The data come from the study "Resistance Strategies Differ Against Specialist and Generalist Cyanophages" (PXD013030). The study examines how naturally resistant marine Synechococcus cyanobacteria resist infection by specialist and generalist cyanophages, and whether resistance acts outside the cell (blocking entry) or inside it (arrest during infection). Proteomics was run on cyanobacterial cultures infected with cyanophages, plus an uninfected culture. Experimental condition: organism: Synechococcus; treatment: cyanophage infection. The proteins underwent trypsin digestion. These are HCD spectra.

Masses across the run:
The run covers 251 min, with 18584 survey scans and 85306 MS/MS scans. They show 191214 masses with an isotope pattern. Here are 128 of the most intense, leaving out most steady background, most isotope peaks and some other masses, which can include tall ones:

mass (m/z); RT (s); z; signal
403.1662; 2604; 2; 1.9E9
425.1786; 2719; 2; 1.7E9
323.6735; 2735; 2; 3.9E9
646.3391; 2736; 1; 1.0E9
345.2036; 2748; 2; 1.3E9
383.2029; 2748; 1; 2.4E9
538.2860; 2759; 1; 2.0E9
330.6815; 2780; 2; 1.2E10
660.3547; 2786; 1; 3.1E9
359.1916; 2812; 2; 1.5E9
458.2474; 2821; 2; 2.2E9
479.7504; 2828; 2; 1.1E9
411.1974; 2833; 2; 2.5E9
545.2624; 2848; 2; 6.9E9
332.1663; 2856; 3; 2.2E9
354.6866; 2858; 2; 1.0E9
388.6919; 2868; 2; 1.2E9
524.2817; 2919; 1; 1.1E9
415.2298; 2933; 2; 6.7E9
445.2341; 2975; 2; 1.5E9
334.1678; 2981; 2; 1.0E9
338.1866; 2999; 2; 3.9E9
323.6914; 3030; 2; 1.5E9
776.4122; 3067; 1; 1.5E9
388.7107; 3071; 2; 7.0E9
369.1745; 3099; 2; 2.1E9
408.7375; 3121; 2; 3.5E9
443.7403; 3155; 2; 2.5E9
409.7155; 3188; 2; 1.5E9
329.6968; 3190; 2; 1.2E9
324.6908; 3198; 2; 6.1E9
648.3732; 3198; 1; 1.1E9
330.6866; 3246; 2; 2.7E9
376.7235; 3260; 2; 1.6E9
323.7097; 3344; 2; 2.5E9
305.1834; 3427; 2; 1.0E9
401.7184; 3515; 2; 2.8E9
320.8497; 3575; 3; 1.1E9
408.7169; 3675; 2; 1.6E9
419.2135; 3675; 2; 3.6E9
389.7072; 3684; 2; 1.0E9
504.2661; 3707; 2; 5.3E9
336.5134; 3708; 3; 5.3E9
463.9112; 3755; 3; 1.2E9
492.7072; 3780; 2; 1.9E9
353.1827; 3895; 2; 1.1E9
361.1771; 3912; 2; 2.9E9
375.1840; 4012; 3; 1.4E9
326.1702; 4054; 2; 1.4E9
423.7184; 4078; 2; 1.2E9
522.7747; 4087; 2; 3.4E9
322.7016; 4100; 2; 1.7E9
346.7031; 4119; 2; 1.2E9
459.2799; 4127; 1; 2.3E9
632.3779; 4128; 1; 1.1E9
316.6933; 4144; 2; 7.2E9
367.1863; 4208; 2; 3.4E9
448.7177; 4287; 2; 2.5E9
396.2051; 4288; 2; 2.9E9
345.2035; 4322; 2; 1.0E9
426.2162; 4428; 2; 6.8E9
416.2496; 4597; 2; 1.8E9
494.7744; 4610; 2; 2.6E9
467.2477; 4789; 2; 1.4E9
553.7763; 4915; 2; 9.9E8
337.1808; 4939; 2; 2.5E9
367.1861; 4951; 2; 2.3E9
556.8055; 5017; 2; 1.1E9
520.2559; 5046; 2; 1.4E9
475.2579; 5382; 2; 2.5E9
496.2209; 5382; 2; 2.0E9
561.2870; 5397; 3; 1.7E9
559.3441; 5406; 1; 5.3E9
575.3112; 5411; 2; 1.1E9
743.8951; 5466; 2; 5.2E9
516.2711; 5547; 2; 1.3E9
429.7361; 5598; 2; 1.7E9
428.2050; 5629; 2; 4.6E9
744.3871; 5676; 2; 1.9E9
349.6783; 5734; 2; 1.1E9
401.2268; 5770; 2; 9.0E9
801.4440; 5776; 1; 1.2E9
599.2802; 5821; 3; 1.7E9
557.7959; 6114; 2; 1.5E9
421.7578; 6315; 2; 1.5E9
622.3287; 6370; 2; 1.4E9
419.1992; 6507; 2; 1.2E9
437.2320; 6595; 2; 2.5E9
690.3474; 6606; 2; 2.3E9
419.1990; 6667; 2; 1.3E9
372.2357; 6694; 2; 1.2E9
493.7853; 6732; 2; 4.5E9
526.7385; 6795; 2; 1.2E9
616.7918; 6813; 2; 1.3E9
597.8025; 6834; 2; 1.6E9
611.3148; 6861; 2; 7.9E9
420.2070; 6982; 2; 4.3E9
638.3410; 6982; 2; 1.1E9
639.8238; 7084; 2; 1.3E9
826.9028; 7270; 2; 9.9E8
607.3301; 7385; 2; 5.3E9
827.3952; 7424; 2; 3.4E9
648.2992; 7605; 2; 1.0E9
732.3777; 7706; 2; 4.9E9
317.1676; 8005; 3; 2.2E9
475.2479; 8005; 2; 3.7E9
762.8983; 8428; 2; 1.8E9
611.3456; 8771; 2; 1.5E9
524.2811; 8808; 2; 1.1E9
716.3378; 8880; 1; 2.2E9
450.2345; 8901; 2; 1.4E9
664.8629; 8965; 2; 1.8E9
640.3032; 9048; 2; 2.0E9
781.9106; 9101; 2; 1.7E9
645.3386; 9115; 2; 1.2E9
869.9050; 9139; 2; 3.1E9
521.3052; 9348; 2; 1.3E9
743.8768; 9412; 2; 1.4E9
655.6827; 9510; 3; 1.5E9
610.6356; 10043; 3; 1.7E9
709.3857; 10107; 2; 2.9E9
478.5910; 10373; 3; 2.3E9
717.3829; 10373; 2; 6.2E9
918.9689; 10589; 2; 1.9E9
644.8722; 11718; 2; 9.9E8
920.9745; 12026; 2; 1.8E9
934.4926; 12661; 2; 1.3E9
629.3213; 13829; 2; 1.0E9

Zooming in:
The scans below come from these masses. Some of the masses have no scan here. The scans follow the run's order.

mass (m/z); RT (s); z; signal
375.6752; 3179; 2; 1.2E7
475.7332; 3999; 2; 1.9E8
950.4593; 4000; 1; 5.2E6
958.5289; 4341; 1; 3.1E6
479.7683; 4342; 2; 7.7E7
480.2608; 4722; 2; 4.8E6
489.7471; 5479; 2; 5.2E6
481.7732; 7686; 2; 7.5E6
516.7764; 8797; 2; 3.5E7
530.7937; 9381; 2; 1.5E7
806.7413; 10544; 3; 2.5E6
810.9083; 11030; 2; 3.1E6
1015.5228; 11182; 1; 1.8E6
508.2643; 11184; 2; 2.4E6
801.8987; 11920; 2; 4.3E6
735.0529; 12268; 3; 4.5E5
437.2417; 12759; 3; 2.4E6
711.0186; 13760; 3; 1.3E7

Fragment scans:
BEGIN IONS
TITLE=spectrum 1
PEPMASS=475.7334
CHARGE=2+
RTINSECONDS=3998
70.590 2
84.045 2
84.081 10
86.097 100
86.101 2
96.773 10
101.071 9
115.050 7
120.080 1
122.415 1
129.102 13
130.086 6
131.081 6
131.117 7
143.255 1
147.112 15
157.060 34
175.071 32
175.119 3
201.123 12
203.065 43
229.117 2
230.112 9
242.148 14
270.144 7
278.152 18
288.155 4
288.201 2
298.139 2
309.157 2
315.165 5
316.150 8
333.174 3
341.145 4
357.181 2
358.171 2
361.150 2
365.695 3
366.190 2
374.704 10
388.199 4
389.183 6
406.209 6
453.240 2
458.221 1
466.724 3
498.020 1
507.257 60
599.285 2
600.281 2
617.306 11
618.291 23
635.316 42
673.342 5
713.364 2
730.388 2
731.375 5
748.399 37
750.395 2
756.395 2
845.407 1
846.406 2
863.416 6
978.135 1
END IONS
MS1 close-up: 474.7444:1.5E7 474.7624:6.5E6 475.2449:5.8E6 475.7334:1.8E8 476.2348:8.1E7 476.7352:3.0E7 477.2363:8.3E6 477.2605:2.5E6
Identified fragments: y1+ 147.112 | y2+ 278.152 | y3+ 406.209 | y4+ 507.257 | y5+ 635.316 | y6+ 748.399 | y6++ 374.704 | b2+ 203.065 | b3+ 316.150 | y1-H2O+ 129.102 | y1-NH3+ 130.086 | y3-H2O+ 388.199 | y3-NH3+ 389.183 | y5-H2O+ 617.306 | y5-NH3+ 618.291 | y5-H2O++ 309.157 | y6-H2O+ 730.388 | y6-NH3+ 731.375 | y6-H2O++ 365.695 | y6-NH3++ 366.190 | y7-H2O+ 845.407 | y7-NH3+ 846.406 | b3-H2O+ 298.139 | a2+ 175.071 | a3+ 288.155 | precursor-H2O++ 466.724 | internal DL-CO 201.123 | internal DL 229.117 | internal QT 230.112 | internal LQ 242.148 | internal QTQ 358.171 | internal TQM 361.150 | internal DLQT 458.221 | imm(Q-NH3) 84.045 | imm(K-NH3) 84.081 | imm(L/I) 86.097 | imm(Q) 101.071
Proposed peptides:
1) SDLQTQMK, secure, 99%

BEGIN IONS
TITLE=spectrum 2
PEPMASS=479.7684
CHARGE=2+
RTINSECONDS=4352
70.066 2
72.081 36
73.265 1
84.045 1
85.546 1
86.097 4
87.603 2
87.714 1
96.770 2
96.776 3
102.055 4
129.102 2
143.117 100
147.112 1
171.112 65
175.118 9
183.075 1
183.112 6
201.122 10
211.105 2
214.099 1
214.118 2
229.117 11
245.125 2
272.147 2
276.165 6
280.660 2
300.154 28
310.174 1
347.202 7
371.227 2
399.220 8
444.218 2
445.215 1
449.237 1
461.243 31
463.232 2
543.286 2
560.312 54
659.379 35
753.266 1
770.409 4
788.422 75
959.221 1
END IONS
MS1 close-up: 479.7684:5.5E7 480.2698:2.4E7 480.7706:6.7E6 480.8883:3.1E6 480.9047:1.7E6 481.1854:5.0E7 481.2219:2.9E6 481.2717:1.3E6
Identified fragments: y1+ 175.118 | y2+ 276.165 | y3+ 347.202 | y4+ 461.243 | y5+ 560.312 | y5++ 280.660 | y6+ 659.379 | y7+ 788.422 | b2+ 171.112 | b3+ 300.154 | b4+ 399.220 | y4-NH3+ 444.218 | y5-NH3+ 543.286 | y5-NH3++ 272.147 | y7-H2O+ 770.409 | a2+ 143.117 | a4+ 371.227 | internal VE-CO 201.122 | internal VE-H2O 211.105 | internal VN 214.118 | internal VE 229.117 | imm(V) 72.081 | imm(E-H2O) 84.045 | imm(E) 102.055
Proposed peptides:
1) AVEVVNATR, secure, 99%

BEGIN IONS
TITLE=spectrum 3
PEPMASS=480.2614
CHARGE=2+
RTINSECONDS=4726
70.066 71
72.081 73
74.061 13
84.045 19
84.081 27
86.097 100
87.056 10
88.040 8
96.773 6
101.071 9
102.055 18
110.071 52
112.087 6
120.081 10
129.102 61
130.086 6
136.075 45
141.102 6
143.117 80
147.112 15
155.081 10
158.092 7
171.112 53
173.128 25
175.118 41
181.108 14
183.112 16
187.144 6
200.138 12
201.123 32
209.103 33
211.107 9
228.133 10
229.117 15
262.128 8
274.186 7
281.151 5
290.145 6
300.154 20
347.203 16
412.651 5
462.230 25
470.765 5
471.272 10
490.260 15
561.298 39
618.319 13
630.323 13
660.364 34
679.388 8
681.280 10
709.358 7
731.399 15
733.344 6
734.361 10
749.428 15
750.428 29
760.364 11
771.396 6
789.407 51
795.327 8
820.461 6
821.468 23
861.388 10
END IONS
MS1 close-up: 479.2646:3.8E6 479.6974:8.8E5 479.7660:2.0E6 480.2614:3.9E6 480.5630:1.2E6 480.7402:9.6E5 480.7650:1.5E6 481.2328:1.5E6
Compared with scan 2, this peptide measures about 0.99 Da heavier. The peaks in common include that scan's b2+, b3+, y1+ and y3+. Shifted by that mass, divided by the ion's charge: scan 2's y4+ to 462.230, y5+ to 561.298, y5++ to 281.151, y6+ to 660.364, y7+ to 789.407.
Identified fragments: y1+ 175.118 | y3+ 347.203 | y4+ 462.230 | y5+ 561.298 | y5++ 281.151 | y6+ 660.364 | y7+ 789.407 | b2+ 171.112 | b3+ 300.154 | y1-NH3+ 158.092 | y7-H2O+ 771.396 | a2+ 143.117 | imm(V) 72.081 | imm(T) 74.061 | imm(E-H2O) 84.045 | imm(E) 102.055 | imm(R-NH3) 112.087
Proposed peptides:
1) AVEVVN(+0.98)ATR, secure, 99%

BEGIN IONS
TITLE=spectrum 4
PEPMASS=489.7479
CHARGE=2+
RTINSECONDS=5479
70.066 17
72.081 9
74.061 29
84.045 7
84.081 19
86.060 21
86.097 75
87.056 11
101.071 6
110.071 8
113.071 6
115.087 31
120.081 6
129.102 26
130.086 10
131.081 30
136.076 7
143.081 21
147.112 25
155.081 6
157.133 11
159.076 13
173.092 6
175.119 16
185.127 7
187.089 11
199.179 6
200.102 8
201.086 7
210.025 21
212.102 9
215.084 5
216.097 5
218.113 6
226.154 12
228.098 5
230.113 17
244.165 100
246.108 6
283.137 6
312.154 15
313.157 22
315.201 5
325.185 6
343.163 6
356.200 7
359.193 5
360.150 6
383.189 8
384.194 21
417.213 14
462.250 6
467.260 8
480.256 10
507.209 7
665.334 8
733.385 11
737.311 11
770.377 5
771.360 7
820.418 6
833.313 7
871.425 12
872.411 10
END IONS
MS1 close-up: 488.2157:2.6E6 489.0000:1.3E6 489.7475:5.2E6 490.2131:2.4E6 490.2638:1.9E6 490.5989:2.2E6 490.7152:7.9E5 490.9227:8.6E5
Identified fragments: y1+ 147.112 | y2+ 244.165 | y3+ 359.193 | y6+ 733.385 | y7+ 820.418 | b1+ 159.076 | b2+ 246.108 | b3+ 360.150 | y1-H2O+ 129.102 | y1-NH3+ 130.086 | y2-H2O+ 226.154 | b2-H2O+ 228.098 | a1+ 131.081 | a2+ 218.113 | imm(P) 70.066 | imm(T) 74.061 | imm(K-NH3) 84.081 | imm(L/I) 86.097 | imm(N) 87.056 | imm(F) 120.081
Proposed peptides:
1) (+57.02)-TSNFIDPK, favoured, 70%
2) (+57.02)-TSNFLDPK, outside chance, 15%
The sequence fits with Ile and with Leu.

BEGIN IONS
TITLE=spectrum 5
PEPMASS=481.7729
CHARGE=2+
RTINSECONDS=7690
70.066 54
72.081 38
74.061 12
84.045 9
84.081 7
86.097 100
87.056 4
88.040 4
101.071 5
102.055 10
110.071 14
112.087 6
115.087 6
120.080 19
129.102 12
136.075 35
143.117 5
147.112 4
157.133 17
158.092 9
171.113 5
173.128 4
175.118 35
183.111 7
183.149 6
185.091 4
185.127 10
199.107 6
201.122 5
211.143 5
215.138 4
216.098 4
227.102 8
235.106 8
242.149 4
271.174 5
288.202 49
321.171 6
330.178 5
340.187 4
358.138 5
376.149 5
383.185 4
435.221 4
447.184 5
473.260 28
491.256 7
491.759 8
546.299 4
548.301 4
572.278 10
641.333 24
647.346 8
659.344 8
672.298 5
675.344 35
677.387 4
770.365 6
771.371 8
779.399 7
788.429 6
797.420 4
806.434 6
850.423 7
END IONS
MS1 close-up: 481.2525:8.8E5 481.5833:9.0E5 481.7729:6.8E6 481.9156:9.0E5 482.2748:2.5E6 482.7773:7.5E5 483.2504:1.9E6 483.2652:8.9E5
Identified fragments: y1+ 175.118 | y2+ 288.202 | y5+ 677.387 | y6+ 806.434 | b4+ 546.299 | b5+ 675.344 | b6+ 788.429 | y1-NH3+ 158.092 | y2-NH3+ 271.174 | a5+ 647.346 | precursor-NH3++ 473.260 | imm(E-H2O) 84.045 | imm(L/I) 86.097 | imm(E) 102.055 | imm(R-NH3) 112.087 | imm(F) 120.080
Proposed peptides:
1) RELFELR, secure, 98%

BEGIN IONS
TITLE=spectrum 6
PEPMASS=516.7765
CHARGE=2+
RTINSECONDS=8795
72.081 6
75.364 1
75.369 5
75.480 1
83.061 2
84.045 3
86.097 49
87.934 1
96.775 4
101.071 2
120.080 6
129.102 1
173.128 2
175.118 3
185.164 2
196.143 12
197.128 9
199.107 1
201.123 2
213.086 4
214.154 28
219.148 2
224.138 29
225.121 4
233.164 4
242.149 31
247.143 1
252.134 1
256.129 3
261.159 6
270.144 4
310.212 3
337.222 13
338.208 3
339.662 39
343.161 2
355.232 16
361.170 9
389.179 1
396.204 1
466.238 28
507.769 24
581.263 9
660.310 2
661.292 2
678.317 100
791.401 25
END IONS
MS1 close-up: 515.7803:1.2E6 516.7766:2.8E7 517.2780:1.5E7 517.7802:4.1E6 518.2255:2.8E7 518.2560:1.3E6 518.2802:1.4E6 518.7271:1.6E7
Identified fragments: y1+ 175.118 | y4+ 466.238 | y5+ 581.263 | y6+ 678.317 | y6++ 339.662 | y7+ 791.401 | y7++ 396.204 | b2+ 242.149 | b3+ 355.232 | y6-H2O+ 660.310 | y6-NH3+ 661.292 | b2-H2O+ 224.138 | b2-NH3+ 225.121 | b3-H2O+ 337.222 | b3-NH3+ 338.208 | a1+ 101.071 | a2+ 214.154 | precursor-H2O++ 507.769 | internal PD 213.086 | imm(Q-NH3) 84.045 | imm(L/I) 86.097 | imm(F) 120.080
Proposed peptides:
1) QLIPDGFSR, secure, 99%

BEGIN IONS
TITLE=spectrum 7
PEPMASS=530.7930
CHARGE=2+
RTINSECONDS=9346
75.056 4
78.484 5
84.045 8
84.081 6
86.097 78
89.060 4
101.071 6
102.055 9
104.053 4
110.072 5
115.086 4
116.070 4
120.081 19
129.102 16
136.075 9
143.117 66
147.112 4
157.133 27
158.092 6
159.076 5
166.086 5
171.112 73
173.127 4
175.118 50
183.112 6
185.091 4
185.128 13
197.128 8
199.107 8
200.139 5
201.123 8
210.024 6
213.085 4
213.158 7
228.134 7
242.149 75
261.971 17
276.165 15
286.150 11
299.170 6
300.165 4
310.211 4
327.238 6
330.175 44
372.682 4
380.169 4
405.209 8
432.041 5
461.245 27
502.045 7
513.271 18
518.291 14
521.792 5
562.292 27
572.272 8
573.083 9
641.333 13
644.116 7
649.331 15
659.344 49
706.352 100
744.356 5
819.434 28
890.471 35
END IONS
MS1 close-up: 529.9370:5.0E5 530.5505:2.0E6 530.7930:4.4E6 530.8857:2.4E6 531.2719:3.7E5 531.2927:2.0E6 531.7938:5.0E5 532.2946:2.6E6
Identified fragments: y1+ 175.118 | y2+ 276.165 | y3+ 405.209 | y4+ 518.291 | y5+ 649.331 | y6+ 706.352 | y7+ 819.434 | y8+ 890.471 | b2+ 171.112 | b3+ 242.149 | y1-NH3+ 158.092 | a2+ 143.117 | precursor-H2O++ 521.792 | internal IA-CO 157.133 | internal IA 185.128 | imm(E-H2O) 84.045 | imm(L/I) 86.097 | imm(E) 102.055 | imm(M) 104.053
Proposed peptides:
1) GIALGMIETR, secure, 99%

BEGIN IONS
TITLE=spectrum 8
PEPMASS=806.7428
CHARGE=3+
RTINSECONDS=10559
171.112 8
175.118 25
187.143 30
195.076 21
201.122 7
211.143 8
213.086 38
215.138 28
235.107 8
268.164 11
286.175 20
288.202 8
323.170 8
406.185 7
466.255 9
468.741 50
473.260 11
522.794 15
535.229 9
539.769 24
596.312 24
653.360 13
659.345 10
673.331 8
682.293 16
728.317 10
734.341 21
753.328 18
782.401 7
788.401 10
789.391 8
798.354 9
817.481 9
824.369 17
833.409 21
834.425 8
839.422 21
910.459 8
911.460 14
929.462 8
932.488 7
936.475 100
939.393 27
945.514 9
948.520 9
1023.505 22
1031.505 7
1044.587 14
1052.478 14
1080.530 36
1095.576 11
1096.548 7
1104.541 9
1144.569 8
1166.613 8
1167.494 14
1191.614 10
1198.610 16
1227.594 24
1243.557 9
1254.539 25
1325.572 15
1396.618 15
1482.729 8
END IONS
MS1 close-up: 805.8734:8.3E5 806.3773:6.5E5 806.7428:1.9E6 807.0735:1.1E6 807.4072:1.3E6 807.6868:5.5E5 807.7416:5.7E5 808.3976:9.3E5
Identified fragments: no assignments
Proposed peptides: not identified

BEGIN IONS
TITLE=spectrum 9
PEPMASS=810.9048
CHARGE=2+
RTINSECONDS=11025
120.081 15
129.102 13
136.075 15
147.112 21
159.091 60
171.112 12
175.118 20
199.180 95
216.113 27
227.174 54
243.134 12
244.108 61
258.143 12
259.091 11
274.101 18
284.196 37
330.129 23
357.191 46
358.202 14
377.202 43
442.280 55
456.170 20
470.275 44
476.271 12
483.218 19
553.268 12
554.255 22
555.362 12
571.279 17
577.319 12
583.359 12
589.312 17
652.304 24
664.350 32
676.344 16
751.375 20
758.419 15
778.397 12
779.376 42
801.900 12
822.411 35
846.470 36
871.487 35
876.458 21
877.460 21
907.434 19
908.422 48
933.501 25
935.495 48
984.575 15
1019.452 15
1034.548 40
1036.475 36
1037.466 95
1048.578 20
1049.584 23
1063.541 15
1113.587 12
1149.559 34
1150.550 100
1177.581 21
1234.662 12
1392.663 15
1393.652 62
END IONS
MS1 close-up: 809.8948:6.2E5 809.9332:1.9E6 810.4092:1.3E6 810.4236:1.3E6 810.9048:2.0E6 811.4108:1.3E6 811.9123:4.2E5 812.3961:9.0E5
Identified fragments: y1+ 175.118 | y5+ 589.312 | y6+ 676.344 | y8+ 876.458 | b2+ 259.091 | b3+ 330.129 | imm(W) 159.091 | y8+ M+1 877.460
Proposed peptides:
1) EEAINWSLSGPM(+15.99)LR picked at isotope +2, uncertain, 55%

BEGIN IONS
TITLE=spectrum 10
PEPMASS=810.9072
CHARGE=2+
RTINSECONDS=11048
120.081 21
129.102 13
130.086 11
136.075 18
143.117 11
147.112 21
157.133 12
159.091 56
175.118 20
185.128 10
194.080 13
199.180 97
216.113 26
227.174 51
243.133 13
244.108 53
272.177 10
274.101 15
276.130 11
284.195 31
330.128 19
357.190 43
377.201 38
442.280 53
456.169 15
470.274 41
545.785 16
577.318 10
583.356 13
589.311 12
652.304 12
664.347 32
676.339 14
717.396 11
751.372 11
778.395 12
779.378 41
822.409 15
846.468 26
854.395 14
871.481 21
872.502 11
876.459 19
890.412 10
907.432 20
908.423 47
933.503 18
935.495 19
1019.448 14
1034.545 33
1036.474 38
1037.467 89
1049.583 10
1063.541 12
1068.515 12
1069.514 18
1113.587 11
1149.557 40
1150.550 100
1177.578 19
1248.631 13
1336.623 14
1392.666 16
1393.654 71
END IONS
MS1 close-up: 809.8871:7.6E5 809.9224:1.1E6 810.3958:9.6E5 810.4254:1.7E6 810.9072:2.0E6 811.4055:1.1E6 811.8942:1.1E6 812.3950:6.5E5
Identified fragments: y1+ 175.118 | y7+ 779.378 | y8+ 908.423 | y12+ 1336.623 | y13+ 1393.654 | y8-H2O+ 890.412
Proposed peptides:
1) PKGDSLLEMAVDTSR picked at isotope +2, favoured, 75%

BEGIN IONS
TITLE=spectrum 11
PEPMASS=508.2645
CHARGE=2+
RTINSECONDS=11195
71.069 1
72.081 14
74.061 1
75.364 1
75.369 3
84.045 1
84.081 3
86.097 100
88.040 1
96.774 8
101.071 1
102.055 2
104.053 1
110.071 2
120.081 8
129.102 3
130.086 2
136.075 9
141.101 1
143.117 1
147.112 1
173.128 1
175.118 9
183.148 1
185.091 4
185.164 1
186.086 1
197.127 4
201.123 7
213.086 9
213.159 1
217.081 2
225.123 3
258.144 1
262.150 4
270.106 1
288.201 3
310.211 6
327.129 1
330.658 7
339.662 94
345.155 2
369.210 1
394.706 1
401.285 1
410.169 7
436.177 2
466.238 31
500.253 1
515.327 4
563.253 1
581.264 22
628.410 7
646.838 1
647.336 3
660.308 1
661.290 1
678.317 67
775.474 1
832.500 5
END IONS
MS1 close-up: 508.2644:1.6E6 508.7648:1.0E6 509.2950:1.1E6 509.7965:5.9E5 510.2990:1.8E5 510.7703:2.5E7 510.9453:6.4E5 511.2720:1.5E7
Against scan 6, the neutral mass is about 17.02 Da lighter. Recurring here: that scan's y1+, y4+, y5+, y6+ and y6++. Moved by the same mass: that scan's b2+ to 225.123.
Identified fragments: y1+ 175.118 | y2+ 262.150 | y4+ 466.238 | y5+ 581.264 | y6+ 678.317 | y6++ 339.662 | b2+ 225.123 | y5-H2O+ 563.253 | y6-H2O+ 660.308 | y6-NH3+ 661.290 | y6-H2O++ 330.658 | a1+ 84.045 | a2+ 197.127 | a3+ 310.211 | internal PD-CO 185.091 | internal PD 213.086 | internal PDG 270.106 | imm(L/I) 86.097 | imm(D) 88.040 | imm(Q) 101.071 | imm(F) 120.081
Proposed peptides:
1) (-17.03)-QLIPDGFSR, secure, 99%

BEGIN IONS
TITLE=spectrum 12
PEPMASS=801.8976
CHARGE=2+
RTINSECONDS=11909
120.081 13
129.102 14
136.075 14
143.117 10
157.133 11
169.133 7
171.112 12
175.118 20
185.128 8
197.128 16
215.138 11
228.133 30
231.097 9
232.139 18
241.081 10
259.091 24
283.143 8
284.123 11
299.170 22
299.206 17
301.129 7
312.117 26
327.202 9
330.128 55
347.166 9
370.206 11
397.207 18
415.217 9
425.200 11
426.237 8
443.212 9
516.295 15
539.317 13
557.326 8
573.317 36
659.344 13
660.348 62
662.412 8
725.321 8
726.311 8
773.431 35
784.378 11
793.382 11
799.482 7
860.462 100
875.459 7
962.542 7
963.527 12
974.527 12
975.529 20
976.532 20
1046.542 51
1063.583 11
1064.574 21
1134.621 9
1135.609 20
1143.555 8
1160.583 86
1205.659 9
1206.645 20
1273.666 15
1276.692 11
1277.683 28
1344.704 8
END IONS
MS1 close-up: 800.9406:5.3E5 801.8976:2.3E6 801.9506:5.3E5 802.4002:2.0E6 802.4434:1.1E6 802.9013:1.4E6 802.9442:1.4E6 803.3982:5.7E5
Identified fragments: y1+ 175.118 | y4+ 516.295 | y5+ 573.317 | y6+ 660.348 | y7+ 773.431 | y8+ 860.462 | y9+ 1046.542 | y10+ 1160.583 | y11+ 1273.666 | y12+ 1344.704 | b2+ 259.091 | b3+ 330.128 | b4+ 443.212 | y10-NH3+ 1143.555 | b2-H2O+ 241.081 | b3-H2O+ 312.117 | b4-H2O+ 425.200 | b6-H2O+ 725.321 | b6-NH3+ 726.311 | a2+ 231.097 | a4+ 415.217 | precursor-NH3++ 793.382 | internal AI-CO 157.133 | internal AI 185.128 | internal IN 228.133 | internal AIN 299.170 | internal NW 301.129
Proposed peptides:
1) EEAINWSLSGPMLR, secure, 99%

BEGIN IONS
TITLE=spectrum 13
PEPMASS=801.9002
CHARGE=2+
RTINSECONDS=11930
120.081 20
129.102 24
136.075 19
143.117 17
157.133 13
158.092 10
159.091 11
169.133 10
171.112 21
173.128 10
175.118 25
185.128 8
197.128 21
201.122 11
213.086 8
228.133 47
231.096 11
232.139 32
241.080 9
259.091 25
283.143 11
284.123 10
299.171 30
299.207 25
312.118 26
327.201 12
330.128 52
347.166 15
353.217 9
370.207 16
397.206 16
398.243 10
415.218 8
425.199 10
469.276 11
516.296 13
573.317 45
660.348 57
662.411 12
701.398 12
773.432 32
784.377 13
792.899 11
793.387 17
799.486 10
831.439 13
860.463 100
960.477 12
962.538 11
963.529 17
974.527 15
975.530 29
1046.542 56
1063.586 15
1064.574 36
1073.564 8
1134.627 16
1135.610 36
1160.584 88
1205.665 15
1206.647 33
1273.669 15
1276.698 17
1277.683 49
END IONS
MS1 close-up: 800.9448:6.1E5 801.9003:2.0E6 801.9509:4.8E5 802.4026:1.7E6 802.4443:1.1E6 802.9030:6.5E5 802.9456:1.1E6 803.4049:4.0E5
The same precursor as scan 12 and at about the same time. Shared peaks include that scan's y4+, y5+, y6+, y7+, y8+, y9+, y10+ and y11+.
Identified fragments: y1+ 175.118 | y4+ 516.296 | y5+ 573.317 | y6+ 660.348 | y7+ 773.432 | y8+ 860.463 | y9+ 1046.542 | y10+ 1160.584 | y11+ 1273.669 | b2+ 259.091 | b3+ 330.128 | y1-NH3+ 158.092 | b2-H2O+ 241.080 | b3-H2O+ 312.118 | b4-H2O+ 425.199 | a2+ 231.096 | precursor-H2O++ 792.899 | precursor-NH3++ 793.387 | internal AI-CO 157.133 | internal SL-CO 173.128 | internal AI 185.128 | internal SL 201.122 | internal IN 228.133 | internal AIN 299.171 | imm(W) 159.091
Proposed peptides:
1) EEAINWSLSGPMLR, secure, 99%

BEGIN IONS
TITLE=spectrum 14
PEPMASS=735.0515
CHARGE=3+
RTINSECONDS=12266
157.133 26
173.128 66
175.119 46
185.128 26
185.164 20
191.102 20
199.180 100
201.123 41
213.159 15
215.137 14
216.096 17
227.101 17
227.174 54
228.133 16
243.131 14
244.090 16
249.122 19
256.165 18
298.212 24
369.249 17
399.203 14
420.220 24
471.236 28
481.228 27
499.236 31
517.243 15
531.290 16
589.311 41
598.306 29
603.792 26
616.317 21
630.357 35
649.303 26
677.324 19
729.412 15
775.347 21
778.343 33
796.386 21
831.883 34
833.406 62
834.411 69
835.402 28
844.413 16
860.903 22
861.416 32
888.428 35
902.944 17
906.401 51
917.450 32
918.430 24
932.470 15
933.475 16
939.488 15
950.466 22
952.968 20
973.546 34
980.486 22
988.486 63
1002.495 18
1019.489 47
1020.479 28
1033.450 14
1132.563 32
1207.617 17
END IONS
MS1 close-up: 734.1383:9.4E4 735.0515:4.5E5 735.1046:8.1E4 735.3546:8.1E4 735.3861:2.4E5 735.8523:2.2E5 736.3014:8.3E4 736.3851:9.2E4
Identified fragments: y1+ 175.119 | y5+ 649.303 | y6+ 778.343 | y7+ 906.401 | y8+ 1019.489 | y9+ 1132.563 | y14++ 796.386 | y15++ 860.903 | y16++ 917.450 | y17++ 952.968 | y18++ 988.486 | b2+ 227.174 | b3+ 298.212 | b4+ 369.249 | y3-H2O++ 191.102 | a2+ 199.180 | internal IAA 256.165
Proposed peptides:
1) IIAALEDSGSLLLQESYSHR picked at isotope +1, secure, 99%

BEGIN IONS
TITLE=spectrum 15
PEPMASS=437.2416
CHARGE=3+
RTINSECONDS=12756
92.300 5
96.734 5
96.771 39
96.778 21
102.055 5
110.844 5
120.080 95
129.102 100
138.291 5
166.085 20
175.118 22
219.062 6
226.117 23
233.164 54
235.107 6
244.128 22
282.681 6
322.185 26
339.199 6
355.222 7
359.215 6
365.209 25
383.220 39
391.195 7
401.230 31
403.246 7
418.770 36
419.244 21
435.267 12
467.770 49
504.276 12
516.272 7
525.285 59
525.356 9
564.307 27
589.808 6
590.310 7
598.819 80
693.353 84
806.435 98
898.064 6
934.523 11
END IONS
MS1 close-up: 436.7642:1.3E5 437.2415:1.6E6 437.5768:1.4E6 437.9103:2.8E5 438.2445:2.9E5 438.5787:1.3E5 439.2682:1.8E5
Identified fragments: y1+ 175.118 | y2+ 322.185 | y3+ 435.267 | y4+ 564.307 | y5+ 693.353 | y6+ 806.435 | y7+ 934.523 | y7++ 467.770 | y8++ 525.285 | y9++ 598.819 | b4+ 504.276 | y8-H2O++ 516.272 | y9-H2O++ 589.808 | y9-NH3++ 590.310 | b4-NH3++ 244.128 | a2+ 233.164 | internal FDK 391.195 | imm(E) 102.055 | imm(F) 120.080
Proposed peptides:
1) LFDKLEELFR, secure, 99%

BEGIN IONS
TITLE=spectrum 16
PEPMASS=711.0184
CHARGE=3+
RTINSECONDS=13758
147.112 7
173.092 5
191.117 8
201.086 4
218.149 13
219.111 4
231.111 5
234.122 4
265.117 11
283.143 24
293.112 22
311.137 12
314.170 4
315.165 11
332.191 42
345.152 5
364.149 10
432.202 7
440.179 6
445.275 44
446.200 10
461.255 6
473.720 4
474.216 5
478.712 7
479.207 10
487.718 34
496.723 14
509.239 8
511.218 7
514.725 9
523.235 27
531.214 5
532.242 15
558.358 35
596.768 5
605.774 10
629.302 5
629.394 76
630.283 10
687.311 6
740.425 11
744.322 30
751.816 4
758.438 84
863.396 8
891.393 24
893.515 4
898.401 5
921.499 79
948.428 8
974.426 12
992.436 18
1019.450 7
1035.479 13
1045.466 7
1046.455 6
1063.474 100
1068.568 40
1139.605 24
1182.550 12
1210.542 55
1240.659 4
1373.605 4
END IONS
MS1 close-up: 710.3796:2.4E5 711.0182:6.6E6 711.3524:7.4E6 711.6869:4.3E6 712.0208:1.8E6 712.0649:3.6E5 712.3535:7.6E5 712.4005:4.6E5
Identified fragments: no assignments
Proposed peptides: unidentified

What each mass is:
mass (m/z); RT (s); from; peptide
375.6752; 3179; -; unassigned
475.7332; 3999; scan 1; SDLQTQMK
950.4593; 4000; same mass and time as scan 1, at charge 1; SDLQTQMK
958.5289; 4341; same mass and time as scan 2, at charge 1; AVEVVNATR
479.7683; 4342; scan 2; AVEVVNATR
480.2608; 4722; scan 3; AVEVVN(+0.98)ATR
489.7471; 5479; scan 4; (+57.02)-TSNFIDPK (I or L uncertain)
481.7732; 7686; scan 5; RELFELR
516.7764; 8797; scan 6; QLIPDGFSR
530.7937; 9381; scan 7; GIALGMIETR
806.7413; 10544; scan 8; unassigned
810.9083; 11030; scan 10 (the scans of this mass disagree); PKGDSLLEMAVDTSR picked at isotope +2 (uncertain)
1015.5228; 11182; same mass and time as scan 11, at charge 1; (-17.03)-QLIPDGFSR
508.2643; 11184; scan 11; (-17.03)-QLIPDGFSR
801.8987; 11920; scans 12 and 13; EEAINWSLSGPMLR
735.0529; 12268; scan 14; IIAALEDSGSLLLQESYSHR picked at isotope +1
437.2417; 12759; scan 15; LFDKLEELFR
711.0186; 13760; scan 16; unassigned